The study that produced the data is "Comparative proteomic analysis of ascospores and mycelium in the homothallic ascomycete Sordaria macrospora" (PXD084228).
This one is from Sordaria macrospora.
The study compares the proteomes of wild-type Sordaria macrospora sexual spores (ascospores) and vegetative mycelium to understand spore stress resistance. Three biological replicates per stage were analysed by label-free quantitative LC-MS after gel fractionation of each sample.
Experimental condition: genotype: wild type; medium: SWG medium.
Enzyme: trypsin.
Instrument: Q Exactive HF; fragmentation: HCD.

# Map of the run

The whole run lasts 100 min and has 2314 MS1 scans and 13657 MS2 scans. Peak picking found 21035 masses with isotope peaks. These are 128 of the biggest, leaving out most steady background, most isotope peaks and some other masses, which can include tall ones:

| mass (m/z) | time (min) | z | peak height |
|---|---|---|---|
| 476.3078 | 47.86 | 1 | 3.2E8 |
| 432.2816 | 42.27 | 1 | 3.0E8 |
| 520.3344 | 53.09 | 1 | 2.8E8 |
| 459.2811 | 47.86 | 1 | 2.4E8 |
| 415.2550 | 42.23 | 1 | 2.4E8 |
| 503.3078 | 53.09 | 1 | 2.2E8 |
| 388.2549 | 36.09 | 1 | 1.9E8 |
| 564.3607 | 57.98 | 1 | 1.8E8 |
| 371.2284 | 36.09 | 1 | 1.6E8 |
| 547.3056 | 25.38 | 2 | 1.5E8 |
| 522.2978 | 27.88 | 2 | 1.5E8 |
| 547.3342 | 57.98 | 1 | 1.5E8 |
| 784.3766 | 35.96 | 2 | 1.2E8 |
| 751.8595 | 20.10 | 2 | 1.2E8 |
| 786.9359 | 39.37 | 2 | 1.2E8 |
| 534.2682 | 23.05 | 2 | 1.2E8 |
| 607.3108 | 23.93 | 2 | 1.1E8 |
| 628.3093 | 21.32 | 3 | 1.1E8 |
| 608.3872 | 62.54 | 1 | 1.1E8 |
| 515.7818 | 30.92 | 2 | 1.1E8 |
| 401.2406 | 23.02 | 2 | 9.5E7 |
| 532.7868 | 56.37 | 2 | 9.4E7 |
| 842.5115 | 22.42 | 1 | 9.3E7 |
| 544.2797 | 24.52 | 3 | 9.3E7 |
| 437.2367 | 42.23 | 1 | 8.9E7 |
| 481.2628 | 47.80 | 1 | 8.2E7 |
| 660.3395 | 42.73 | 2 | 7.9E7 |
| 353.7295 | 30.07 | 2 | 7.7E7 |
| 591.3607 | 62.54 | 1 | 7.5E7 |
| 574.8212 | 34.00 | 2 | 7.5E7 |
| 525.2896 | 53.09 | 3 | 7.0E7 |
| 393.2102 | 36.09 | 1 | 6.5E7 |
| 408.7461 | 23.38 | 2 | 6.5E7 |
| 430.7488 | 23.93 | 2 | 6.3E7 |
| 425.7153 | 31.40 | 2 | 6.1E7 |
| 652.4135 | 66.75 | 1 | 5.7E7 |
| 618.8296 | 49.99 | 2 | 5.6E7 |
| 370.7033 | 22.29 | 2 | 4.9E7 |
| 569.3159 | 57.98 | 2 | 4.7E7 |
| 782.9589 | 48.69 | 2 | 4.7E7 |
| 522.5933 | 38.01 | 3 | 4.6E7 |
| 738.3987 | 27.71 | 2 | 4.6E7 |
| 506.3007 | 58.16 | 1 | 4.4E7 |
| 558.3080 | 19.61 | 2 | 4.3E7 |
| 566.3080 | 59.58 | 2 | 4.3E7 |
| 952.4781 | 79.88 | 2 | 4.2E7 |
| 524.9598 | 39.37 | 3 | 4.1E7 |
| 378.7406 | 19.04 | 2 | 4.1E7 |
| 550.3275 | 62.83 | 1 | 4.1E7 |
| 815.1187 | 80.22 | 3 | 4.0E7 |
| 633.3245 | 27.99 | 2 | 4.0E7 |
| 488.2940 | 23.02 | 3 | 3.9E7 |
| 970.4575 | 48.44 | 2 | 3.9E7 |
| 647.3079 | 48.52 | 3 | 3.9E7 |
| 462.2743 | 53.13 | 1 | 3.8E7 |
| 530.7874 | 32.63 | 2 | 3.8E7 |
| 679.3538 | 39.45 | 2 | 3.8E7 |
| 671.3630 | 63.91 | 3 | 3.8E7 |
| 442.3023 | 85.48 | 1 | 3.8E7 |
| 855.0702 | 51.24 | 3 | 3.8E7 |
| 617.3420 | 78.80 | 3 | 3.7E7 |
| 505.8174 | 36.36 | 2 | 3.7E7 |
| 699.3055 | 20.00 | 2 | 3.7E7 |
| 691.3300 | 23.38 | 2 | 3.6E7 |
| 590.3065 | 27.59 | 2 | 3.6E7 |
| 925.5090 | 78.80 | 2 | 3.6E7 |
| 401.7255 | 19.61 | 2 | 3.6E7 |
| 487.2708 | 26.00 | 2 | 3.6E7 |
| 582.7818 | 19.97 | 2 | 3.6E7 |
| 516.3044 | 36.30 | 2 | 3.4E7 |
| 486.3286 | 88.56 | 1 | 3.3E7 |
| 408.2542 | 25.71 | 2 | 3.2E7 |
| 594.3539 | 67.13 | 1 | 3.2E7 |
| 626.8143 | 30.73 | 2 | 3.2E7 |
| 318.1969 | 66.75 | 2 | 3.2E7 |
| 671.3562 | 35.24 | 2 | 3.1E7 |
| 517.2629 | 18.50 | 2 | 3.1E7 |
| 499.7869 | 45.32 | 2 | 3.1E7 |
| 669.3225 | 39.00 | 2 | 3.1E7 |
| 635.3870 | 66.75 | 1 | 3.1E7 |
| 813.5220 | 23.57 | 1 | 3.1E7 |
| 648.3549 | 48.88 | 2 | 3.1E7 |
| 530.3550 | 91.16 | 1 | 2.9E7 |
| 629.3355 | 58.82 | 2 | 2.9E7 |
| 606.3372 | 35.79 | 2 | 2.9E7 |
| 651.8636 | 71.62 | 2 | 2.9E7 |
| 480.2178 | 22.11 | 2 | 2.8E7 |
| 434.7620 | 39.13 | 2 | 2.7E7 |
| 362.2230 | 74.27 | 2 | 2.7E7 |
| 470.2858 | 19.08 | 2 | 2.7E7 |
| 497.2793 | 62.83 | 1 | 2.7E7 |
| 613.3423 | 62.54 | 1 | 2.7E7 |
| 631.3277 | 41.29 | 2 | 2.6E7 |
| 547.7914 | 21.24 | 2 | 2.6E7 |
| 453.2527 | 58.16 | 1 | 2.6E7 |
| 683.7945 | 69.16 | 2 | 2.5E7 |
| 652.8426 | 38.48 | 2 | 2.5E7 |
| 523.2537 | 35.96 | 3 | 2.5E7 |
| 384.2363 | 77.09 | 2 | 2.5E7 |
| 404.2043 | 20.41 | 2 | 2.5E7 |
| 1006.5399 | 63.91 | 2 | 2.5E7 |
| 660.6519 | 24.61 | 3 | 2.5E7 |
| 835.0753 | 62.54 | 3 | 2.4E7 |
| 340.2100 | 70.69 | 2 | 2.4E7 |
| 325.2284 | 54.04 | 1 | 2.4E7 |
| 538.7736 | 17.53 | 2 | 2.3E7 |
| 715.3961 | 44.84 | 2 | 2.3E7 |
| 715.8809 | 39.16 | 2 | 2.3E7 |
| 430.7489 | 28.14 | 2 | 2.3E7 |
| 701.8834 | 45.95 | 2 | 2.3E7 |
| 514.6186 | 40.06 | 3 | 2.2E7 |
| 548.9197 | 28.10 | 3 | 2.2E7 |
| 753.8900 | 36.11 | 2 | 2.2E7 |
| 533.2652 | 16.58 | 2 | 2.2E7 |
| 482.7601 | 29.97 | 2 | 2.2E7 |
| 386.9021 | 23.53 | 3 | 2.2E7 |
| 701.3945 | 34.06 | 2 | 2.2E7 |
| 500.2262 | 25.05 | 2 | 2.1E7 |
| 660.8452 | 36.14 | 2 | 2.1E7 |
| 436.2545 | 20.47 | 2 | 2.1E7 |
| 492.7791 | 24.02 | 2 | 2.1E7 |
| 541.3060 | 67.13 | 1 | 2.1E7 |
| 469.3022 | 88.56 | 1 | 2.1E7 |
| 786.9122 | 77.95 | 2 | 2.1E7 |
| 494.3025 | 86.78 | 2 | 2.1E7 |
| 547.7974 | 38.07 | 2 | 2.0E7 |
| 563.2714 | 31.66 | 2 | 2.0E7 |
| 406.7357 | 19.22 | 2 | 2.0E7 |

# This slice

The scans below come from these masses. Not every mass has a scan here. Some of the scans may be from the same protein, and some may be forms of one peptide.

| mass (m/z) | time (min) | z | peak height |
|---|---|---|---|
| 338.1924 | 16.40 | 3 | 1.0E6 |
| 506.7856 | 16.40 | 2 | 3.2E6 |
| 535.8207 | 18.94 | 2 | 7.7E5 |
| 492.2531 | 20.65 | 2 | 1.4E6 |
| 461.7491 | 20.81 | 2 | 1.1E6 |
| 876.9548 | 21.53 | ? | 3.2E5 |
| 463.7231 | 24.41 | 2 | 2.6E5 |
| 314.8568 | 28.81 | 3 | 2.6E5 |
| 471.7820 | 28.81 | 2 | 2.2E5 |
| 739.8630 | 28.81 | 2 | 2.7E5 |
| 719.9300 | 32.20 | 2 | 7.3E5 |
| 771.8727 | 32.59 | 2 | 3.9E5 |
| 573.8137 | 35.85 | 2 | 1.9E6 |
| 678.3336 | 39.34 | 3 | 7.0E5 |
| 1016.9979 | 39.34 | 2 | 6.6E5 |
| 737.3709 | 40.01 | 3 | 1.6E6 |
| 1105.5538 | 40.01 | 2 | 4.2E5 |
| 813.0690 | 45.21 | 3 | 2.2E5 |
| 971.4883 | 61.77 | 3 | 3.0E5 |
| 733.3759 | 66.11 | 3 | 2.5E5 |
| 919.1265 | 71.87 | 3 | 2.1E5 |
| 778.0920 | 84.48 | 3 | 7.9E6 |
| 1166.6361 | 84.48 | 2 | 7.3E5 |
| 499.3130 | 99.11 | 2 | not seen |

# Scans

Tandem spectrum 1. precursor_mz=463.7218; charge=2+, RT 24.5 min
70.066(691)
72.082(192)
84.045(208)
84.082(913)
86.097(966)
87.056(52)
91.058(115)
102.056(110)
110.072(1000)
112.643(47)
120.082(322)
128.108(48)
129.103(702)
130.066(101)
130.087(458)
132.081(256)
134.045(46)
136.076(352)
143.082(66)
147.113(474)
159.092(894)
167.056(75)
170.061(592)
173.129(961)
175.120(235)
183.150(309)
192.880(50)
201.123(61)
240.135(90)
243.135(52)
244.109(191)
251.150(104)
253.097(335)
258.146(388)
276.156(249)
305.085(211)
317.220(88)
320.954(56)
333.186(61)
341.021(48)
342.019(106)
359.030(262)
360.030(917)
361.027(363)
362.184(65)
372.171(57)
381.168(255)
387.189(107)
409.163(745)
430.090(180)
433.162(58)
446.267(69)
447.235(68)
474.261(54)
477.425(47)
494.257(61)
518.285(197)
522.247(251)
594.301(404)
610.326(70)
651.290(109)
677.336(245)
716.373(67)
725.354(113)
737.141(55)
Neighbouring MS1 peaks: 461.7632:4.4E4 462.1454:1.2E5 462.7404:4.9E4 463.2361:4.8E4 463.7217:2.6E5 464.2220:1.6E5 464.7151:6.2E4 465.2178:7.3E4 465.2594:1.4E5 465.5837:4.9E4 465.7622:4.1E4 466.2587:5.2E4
Ions assigned:
147.113  y1
276.156  y2
518.285  y4
409.163  b3
522.247  b4
651.290  b5
129.103  y1-H2O
130.087  y1-NH3
258.146  y2-H2O
387.189  y3-H2O
244.109  a2
381.168  a3
84.045  Imm-E-H2O
84.082  Imm-K-NH3
86.097  Imm-L/I
102.056  Imm-E
110.072  Imm-H
159.092  Imm-W
Top hit: (fo)-GWHLEEK
Posterior probability: 0.50

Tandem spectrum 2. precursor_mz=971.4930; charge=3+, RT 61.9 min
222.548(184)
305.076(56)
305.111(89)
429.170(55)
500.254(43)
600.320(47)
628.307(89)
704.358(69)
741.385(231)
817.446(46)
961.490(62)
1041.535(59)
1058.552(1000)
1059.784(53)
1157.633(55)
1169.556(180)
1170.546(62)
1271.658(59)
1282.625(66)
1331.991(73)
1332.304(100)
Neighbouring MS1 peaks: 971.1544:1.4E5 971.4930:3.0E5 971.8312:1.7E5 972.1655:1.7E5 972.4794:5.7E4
Ions assigned:
704.358  y6
817.446  y7
961.490  y9
1058.552  y10
1157.633  y11
1271.658  y12
500.254  b4
628.307  b5
741.385  b6
1169.556  b10
1282.625  b11
1041.535  y10-NH3
Top hit: REDVQIGQQDLLNMNVPGSITEEGIR with an M+1 precursor
Posterior probability: 0.75
Other contenders: REDVQIGQQDLLN(deam)MNVPGSITEEGIR (prob. 0.10)
The extra dalton could be deamidation or an isotope peak.

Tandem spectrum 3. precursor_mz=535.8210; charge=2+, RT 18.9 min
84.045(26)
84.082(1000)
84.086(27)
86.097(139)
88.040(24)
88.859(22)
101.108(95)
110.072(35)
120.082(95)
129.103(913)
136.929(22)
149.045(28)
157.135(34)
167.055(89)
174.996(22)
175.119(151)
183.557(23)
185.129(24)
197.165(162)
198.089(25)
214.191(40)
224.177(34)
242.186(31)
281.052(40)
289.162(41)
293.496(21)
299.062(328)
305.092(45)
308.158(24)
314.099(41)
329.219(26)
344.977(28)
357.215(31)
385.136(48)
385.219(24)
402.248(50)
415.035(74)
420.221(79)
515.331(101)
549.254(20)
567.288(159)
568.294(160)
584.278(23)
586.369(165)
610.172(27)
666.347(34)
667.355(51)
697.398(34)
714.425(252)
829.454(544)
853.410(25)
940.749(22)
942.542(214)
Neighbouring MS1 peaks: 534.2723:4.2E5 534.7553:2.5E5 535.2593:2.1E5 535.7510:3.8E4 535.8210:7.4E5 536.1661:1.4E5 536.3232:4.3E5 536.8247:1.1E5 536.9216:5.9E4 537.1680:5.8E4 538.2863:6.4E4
Ions assigned:
175.119  y1
289.162  y2
402.248  y3
515.331  y4
586.369  y5
714.425  y6
829.454  y7
942.542  y8
242.186  b2
357.215  b3
385.219  y3-NH3
697.398  y6-NH3
224.177  b2-H2O
101.108  a1
214.191  a2
329.219  a3
84.045  Imm-Q-NH3
84.082  Imm-K-NH3
86.097  Imm-L/I
88.040  Imm-D
Top hit: KIDQALLNR
Posterior probability: 0.99

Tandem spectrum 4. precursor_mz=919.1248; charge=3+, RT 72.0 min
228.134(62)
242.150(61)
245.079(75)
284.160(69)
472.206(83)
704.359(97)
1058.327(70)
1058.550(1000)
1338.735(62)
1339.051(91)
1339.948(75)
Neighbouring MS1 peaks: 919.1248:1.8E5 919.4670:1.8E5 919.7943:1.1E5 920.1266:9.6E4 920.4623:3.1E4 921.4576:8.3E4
Ions assigned:
704.359  y6
1058.550  y10
245.079  b2
472.206  b4
228.134  VQ internal
242.150  QI internal
Top hit: EDVQIGQQDLLNMNVPGSITEEGIR
Posterior probability: 0.60

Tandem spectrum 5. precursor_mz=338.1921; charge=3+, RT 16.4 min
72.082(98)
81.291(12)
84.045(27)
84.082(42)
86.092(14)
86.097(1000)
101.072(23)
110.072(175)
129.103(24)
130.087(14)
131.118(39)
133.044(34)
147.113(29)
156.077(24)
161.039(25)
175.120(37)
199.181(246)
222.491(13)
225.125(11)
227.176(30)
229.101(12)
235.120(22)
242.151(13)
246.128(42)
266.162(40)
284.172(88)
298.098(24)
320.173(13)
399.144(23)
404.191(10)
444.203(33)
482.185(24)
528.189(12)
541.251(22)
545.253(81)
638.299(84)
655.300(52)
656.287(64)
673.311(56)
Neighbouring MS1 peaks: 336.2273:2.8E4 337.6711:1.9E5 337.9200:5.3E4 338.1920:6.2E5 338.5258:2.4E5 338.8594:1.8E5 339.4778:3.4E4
Ions assigned:
147.113  y1
284.172  y2
444.203  y3
545.253  y4
673.311  y5
227.176  b2
129.103  y1-H2O
130.087  y1-NH3
266.162  y2-H2O
655.300  y5-H2O
656.287  y5-NH3
199.181  a2
242.151  IQ internal
298.098  C(cam)H internal
399.144  TC(cam)H internal
84.045  Imm-Q-NH3
84.082  Imm-K-NH3
86.097  Imm-L/I
101.072  Imm-Q
110.072  Imm-H
133.044  Imm-C(cam)
Top hit: LLIQTC(cam)HK
Posterior probability: 0.99

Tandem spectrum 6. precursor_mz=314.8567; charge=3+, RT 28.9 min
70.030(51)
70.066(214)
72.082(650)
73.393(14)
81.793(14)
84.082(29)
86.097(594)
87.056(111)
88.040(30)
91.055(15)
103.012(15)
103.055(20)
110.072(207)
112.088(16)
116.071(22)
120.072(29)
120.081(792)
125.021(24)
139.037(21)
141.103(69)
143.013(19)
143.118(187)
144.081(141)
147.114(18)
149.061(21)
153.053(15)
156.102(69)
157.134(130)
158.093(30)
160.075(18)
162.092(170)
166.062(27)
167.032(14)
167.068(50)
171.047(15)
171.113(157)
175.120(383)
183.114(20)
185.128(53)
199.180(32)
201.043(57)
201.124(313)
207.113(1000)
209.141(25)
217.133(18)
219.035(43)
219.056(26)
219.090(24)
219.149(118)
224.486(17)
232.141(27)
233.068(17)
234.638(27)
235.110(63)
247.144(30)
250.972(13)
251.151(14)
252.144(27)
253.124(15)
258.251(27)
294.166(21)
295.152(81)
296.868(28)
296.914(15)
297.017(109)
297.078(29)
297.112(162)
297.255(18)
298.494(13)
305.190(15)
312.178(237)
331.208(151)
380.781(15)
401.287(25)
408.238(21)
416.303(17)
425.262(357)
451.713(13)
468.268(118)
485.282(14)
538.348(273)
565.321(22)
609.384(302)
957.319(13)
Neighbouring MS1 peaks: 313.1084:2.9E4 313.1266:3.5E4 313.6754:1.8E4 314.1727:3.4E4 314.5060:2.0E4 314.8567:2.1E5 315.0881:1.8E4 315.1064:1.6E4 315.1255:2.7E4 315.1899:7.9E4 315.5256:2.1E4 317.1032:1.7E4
Ions assigned:
175.120  y1
312.178  y2
425.262  y3
538.348  y4
609.384  y5
235.110  b2
158.093  y1-NH3
294.166  y2-H2O
295.152  y2-NH3
408.238  y3-NH3
207.113  a2
143.118  VA-CO internal
157.134  AL-CO internal
171.113  VA internal
185.128  AL internal
219.149  FV-CO internal
247.144  FV internal
251.151  LH internal
72.082  Imm-V
86.097  Imm-L/I
110.072  Imm-H
112.088  Imm-R-NH3
120.081  Imm-F
Top hit: SFVALLHR
Posterior probability: 0.99

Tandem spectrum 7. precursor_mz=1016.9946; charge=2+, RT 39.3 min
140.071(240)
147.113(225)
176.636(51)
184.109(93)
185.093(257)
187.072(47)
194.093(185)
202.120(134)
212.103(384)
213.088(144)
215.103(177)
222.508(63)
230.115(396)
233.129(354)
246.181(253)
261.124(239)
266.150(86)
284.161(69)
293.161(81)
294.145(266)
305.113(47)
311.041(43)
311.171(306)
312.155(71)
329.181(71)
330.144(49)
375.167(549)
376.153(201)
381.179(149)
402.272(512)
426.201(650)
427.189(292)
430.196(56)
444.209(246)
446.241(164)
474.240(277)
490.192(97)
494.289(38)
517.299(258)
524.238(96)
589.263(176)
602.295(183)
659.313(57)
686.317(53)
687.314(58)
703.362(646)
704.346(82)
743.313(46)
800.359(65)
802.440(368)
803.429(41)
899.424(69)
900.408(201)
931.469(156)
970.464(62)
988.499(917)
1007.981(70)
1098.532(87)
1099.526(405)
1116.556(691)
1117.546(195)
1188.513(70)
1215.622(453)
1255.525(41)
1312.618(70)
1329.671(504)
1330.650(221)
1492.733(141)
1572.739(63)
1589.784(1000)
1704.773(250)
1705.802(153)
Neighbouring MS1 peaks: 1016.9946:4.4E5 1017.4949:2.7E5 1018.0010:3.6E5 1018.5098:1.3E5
Ions assigned:
147.113  y1
246.181  y2
402.272  y4
517.299  y5
703.362  y7
802.440  y8
931.469  y9
988.499  y10
1116.556  y11
1215.622  y12
1329.671  y13
1492.733  y14
1589.784  y15
230.115  b2
329.181  b3
444.209  b4
1098.532  y11-H2O
1099.526  y11-NH3
1572.739  y15-NH3
212.103  b2-H2O
213.088  b2-NH3
311.171  b3-H2O
312.155  b3-NH3
426.201  b4-H2O
427.189  b4-NH3
524.238  b5-NH3
686.317  b6-H2O
800.359  b7-H2O
899.424  b8-H2O
900.408  b8-NH3
1312.618  b12-H2O
202.120  a2
1007.981  precursor-H2O^2
187.072  GE internal
215.103  VD internal
233.129  PY-CO internal
261.124  PY internal
375.167  PYN internal
376.153  DPY internal
490.192  DPYN internal
602.295  PYNVQ internal
659.313  PYNVQG internal
Top hit: QTVDPYNVQGEVGEDGVVK
Posterior probability: 0.99

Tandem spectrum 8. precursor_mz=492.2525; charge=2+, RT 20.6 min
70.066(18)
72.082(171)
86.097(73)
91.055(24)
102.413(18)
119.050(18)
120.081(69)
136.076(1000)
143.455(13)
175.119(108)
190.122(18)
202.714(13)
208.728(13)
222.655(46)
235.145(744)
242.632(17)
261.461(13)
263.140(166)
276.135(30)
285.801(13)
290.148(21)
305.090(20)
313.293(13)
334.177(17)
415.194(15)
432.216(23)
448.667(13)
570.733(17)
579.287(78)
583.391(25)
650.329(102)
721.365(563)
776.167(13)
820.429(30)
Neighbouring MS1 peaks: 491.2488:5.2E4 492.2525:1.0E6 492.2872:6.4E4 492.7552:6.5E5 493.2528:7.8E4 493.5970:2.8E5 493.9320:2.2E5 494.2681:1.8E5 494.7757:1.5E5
Ions assigned:
175.119  y1
432.216  y3
579.287  y4
290.148  y4^2
650.329  y5
721.365  y6
820.429  y7
263.140  b2
334.177  b3
415.194  y3-NH3
235.145  a2
276.135  FQ internal
72.082  Imm-V
120.081  Imm-F
136.076  Imm-Y
Top hit: YVAAFQER
Posterior probability: 0.99

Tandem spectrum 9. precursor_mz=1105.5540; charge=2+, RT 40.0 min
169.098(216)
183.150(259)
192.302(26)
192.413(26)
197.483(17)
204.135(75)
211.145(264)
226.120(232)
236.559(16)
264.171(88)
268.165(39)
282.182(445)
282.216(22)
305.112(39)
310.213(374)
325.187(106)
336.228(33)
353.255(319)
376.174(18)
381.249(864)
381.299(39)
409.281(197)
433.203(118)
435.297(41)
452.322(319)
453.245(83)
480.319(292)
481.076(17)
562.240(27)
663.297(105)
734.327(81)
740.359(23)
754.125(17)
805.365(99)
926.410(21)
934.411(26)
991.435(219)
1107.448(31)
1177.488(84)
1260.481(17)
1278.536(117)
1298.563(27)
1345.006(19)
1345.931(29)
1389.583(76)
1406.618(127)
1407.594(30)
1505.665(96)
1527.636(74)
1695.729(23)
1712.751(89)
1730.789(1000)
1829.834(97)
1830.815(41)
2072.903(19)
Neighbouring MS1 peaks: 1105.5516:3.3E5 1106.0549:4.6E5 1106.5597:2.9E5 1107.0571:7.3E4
Ions assigned:
204.135  y2
433.203  y5
562.240  y6
663.297  y7
734.327  y8
805.365  y9
934.411  y10
991.435  y11
1177.488  y13
1278.536  y14
1406.618  y15
1505.665  y16
1730.789  y18
1829.834  y19
169.098  b2
282.182  b3
381.249  b4
480.319  b5
1389.583  y15-NH3
1712.751  y18-H2O
264.171  b3-H2O
353.255  a4
452.322  a5
183.150  PI-CO internal
211.145  PI internal
226.120  PQ internal
310.213  PIV internal
325.187  VPQ internal
409.281  PIVV internal
453.245  PQVQ internal
Top hit: APIVVPQVQTADGEAATEGGDGK
Posterior probability: 0.99

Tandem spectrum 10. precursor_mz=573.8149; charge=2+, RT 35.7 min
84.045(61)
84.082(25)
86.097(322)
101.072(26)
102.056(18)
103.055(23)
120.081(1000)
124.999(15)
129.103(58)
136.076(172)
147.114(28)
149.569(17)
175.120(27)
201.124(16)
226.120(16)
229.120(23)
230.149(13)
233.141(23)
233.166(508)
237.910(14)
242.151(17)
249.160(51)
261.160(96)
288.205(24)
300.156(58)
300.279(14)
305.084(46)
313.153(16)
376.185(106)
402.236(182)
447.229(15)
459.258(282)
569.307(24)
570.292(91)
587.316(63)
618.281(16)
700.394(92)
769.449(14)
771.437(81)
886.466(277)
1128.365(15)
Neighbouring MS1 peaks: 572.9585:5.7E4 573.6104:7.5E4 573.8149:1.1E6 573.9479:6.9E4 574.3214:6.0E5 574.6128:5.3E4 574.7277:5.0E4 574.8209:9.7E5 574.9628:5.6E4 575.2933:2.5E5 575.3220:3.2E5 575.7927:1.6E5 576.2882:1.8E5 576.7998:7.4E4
Ions assigned:
147.114  y1
402.236  y4
459.258  y5
587.316  y6
700.394  y7
771.437  y8
886.466  y9
261.160  b2
376.185  b3
447.229  b4
129.103  y1-H2O
230.149  y2-H2O
569.307  y6-H2O
570.292  y6-NH3
233.166  a2
201.124  LD-CO internal
229.120  LD internal
242.151  LQ internal
300.156  LDA internal
313.153  GPGT internal
84.045  Imm-Q-NH3
84.082  Imm-K-NH3
86.097  Imm-L/I
101.072  Imm-Q
120.081  Imm-F
Top hit: FLDALQGPGTK
Posterior probability: 0.99

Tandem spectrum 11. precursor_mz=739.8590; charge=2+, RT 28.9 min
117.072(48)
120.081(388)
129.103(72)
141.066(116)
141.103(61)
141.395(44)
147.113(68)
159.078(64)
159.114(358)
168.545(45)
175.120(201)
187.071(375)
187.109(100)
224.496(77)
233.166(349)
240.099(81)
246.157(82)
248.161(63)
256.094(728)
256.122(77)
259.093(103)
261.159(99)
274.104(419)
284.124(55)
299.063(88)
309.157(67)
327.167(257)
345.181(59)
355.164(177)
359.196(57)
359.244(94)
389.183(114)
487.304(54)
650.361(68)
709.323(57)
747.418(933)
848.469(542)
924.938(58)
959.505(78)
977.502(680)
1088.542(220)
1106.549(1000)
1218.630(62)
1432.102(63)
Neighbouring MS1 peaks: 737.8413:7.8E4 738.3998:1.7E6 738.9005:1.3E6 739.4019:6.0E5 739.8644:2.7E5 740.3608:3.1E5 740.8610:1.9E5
Ions assigned:
175.120  y1
246.157  y2
359.244  y3
487.304  y4
650.361  y5
747.418  y6
848.469  y7
977.502  y8
1106.549  y9
187.071  b2
274.104  b3
959.505  y8-H2O
1088.542  y9-H2O
256.094  b3-H2O
355.164  b4-H2O
159.078  a2
159.114  SV-CO internal
187.109  SV internal
259.093  EE internal
389.183  PYQ internal
Top hit: ADSVEETPYQIAR
Posterior probability: 0.99

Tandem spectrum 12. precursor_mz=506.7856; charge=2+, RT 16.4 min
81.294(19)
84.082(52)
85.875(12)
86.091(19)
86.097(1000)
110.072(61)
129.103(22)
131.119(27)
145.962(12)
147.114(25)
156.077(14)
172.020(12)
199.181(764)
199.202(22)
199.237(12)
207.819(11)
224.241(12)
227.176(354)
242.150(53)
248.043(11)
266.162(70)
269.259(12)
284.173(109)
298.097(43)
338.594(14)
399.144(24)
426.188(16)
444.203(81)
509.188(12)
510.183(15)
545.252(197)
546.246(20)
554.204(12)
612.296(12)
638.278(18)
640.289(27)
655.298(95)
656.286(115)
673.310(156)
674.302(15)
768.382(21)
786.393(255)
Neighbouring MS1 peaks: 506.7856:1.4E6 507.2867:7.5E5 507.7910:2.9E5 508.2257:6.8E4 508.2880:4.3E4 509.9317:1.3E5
Same neutral mass as scan 5, at another charge and at about the same time. The peaks in common include that scan's b2, y1, y2, y3, y4 and y5.
Ions assigned:
147.114  y1
284.173  y2
444.203  y3
545.252  y4
673.310  y5
786.393  y6
227.176  b2
129.103  y1-H2O
266.162  y2-H2O
655.298  y5-H2O
656.286  y5-NH3
768.382  y6-H2O
199.181  a2
242.150  IQ internal
298.097  C(cam)H internal
399.144  TC(cam)H internal
84.082  Imm-K-NH3
86.097  Imm-L/I
110.072  Imm-H
Top hit: LLIQTC(cam)HK
Posterior probability: 0.99

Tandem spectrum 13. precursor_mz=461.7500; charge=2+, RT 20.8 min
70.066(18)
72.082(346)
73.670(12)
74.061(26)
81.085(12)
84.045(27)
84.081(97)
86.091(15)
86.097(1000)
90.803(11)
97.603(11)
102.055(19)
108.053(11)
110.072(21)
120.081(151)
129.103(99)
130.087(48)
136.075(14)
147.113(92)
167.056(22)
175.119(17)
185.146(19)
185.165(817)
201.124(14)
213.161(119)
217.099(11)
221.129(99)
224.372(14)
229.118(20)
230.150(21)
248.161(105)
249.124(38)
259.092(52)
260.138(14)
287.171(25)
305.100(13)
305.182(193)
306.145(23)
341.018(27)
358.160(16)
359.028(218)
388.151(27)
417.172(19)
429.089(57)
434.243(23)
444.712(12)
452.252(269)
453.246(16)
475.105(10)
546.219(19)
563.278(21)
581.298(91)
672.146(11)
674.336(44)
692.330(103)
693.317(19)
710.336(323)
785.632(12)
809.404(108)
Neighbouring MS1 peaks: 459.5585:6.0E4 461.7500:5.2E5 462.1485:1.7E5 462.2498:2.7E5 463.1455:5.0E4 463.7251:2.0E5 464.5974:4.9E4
Ions assigned:
147.113  y1
248.161  y2
305.182  y3
452.252  y4
581.298  y5
710.336  y6
809.404  y7
213.161  b2
129.103  y1-H2O
130.087  y1-NH3
230.150  y2-H2O
287.171  y3-H2O
434.243  y4-H2O
563.278  y5-H2O
692.330  y6-H2O
693.317  y6-NH3
185.165  a2
201.124  VE-CO internal
229.118  VE internal
259.092  EE internal
306.145  FGT internal
358.160  VEE internal
72.082  Imm-V
74.061  Imm-T
84.045  Imm-E-H2O
84.081  Imm-K-NH3
86.097  Imm-L/I
102.055  Imm-E
120.081  Imm-F
Top hit: LVEEFGTK
Posterior probability: 0.99

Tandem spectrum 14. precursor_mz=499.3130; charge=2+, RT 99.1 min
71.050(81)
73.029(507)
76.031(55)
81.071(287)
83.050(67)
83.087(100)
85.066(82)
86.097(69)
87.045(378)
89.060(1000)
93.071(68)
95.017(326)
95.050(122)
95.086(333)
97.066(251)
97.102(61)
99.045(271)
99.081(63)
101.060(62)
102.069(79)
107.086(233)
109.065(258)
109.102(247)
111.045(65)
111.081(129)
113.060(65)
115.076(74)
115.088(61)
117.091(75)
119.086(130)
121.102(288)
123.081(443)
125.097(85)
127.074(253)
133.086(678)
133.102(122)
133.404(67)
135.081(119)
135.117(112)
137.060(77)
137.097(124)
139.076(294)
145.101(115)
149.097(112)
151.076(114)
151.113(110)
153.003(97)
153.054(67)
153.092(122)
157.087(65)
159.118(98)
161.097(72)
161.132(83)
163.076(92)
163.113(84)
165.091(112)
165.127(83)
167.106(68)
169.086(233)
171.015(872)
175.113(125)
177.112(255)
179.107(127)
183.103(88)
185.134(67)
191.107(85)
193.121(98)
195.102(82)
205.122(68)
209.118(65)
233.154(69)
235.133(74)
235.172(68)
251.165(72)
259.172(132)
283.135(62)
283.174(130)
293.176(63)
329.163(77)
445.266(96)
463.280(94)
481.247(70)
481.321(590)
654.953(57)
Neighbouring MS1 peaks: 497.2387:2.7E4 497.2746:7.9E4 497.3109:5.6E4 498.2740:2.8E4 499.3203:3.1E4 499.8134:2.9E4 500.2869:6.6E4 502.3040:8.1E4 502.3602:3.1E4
Ions assigned: -
Top hit: no confident match

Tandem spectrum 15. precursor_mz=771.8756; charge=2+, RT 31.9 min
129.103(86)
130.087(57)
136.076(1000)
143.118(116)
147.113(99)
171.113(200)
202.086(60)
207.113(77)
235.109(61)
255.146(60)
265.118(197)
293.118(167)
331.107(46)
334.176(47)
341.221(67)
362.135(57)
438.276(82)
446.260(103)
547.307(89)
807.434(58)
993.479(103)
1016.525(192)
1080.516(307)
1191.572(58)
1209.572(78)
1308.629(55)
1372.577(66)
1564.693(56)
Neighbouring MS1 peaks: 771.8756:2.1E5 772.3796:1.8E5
Ions assigned:
147.113  y1
446.260  y4
547.307  y5
807.434  y7
993.479  y9
1080.516  y10
1209.572  y11
171.113  b2
334.176  b3
129.103  y1-H2O
130.087  y1-NH3
1016.525  y10-CH4SO
1191.572  y11-H2O
1308.629  y12-CH4SO
143.118  a2
207.113  AY-CO internal
235.109  AY internal
136.076  Imm-Y
Top hit: VAYESGEM(ox)LTGELK
Posterior probability: 0.99

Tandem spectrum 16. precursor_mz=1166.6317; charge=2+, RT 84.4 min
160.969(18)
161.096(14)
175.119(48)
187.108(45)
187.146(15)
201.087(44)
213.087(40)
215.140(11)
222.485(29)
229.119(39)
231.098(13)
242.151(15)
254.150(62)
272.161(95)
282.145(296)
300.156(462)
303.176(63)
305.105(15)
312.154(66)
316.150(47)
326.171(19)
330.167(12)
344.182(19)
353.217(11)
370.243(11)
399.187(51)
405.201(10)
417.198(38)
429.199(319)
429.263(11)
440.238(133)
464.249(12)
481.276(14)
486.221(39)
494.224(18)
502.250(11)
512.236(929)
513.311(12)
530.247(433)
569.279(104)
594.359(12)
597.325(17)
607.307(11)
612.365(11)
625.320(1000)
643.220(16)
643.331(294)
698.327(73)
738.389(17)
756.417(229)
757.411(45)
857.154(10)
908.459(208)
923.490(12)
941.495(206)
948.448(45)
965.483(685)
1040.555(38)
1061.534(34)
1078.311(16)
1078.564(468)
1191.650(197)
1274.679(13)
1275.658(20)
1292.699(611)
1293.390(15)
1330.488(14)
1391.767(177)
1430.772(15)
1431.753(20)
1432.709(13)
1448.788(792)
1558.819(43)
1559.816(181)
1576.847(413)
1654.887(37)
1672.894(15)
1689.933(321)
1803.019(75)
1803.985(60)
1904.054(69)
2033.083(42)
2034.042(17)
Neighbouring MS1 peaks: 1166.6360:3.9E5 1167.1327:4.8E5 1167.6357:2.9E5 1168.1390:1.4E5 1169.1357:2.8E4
Ions assigned:
175.119  y1
303.176  y2
440.238  y3
569.279  y4
698.327  y5
908.459  y7
965.483  y8
1078.564  y9
1191.650  y10
1292.699  y11
1391.767  y12
1448.788  y13
1576.847  y14
1689.933  y15
1803.019  y16
1904.054  y17
201.087  b2
300.156  b3
429.199  b4
530.247  b5
643.331  b6
756.417  b7
941.495  b9
1040.555  b10
948.448  y8-NH3
1061.534  y9-NH3
1274.679  y11-H2O
1430.772  y13-H2O
1431.753  y13-NH3
1559.816  y14-NH3
1672.894  y15-NH3
282.145  b3-H2O
512.236  b5-H2O
625.320  b6-H2O
923.490  b9-H2O
272.161  a3
502.250  a5
187.108  SV internal
187.146  TL-CO internal
213.087  ET-H2O internal
215.140  TL internal
229.119  VE internal
231.098  ET internal
242.151  LQ internal
312.154  VET-H2O internal
316.150  SVE internal
326.171  ETL-H2O internal
330.167  VET internal
344.182  ETL internal
417.198  SVET internal
Top hit: (ac)-ASVETLLQGVTILGPIEEHQR
Posterior probability: 0.99

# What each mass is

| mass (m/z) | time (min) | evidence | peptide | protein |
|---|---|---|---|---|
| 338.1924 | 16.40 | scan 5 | LLIQTC(cam)HK | Malate synthase (A0A8S8ZTF3) |
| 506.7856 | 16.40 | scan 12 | LLIQTC(cam)HK | Malate synthase (A0A8S8ZTF3) |
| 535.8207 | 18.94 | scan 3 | KIDQALLNR | Tryptophan--tRNA ligase, cytoplasmic (A0A8S8ZID7) |
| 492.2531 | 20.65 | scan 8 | YVAAFQER | Tryptophan--tRNA ligase, cytoplasmic (A0A8S8ZID7) |
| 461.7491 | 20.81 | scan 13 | LVEEFGTK | Tryptophan--tRNA ligase, cytoplasmic (A0A8S8ZID7) |
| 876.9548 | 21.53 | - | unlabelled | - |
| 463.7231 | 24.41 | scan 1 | (fo)-GWHLEEK (uncertain) | Malate synthase (A0A8S8ZTF3), if the peptide is right |
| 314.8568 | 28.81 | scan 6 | SFVALLHR | Malate synthase (A0A8S8ZTF3) |
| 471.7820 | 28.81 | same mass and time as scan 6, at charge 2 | SFVALLHR | Malate synthase (A0A8S8ZTF3) |
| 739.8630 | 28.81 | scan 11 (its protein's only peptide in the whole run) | ADSVEETPYQIAR | Nudix hydrolase domain-containing protein (A0A8S8ZYE7) (rests on one peptide) |
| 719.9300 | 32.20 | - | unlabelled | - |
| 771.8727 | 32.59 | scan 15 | VAYESGEM(ox)LTGELK | Tryptophan--tRNA ligase, cytoplasmic (A0A8S8ZID7) |
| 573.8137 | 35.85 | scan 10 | FLDALQGPGTK | Tryptophan--tRNA ligase, cytoplasmic (A0A8S8ZID7) |
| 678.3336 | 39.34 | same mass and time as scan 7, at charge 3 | QTVDPYNVQGEVGEDGVVK | Tryptophan--tRNA ligase, cytoplasmic (A0A8S8ZID7) |
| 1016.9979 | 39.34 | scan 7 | QTVDPYNVQGEVGEDGVVK | Tryptophan--tRNA ligase, cytoplasmic (A0A8S8ZID7) |
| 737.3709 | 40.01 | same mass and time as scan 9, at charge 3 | APIVVPQVQTADGEAATEGGDGK | Tryptophan--tRNA ligase, cytoplasmic (A0A8S8ZID7) |
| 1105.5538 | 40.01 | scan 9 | APIVVPQVQTADGEAATEGGDGK | Tryptophan--tRNA ligase, cytoplasmic (A0A8S8ZID7) |
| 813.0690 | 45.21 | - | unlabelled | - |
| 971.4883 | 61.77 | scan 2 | REDVQIGQQDLLNMNVPGSITEEGIR with an M+1 precursor (uncertain) | Malate synthase (A0A8S8ZTF3) |
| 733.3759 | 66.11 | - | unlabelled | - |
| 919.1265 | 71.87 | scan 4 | EDVQIGQQDLLNMNVPGSITEEGIR (uncertain) | Malate synthase (A0A8S8ZTF3), if the peptide is right |
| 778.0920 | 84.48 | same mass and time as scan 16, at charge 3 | (ac)-ASVETLLQGVTILGPIEEHQR | Malate synthase (A0A8S8ZTF3) |
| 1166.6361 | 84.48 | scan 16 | (ac)-ASVETLLQGVTILGPIEEHQR | Malate synthase (A0A8S8ZTF3) |
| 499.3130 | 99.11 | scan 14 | unlabelled | - |

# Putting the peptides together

- Scans 2, 5, 6, 12 and 16: 4 peptides of Malate synthase (SMACR_05223, A0A8S8ZTF3). These scans cover residues 2-22, 31-38, 316-323 and 396-421 of its 542 residues. Scans 1 and 4 may belong here too.
- Scans 3, 7, 8, 9, 10, 13 and 15: 7 peptides of Tryptophan--tRNA ligase, cytoplasmic (SMACR_06611, A0A8S8ZID7). These scans cover residues 27-45, 52-68, 298-308, 377-390, 400-407 and 433-455 of its 491 residues.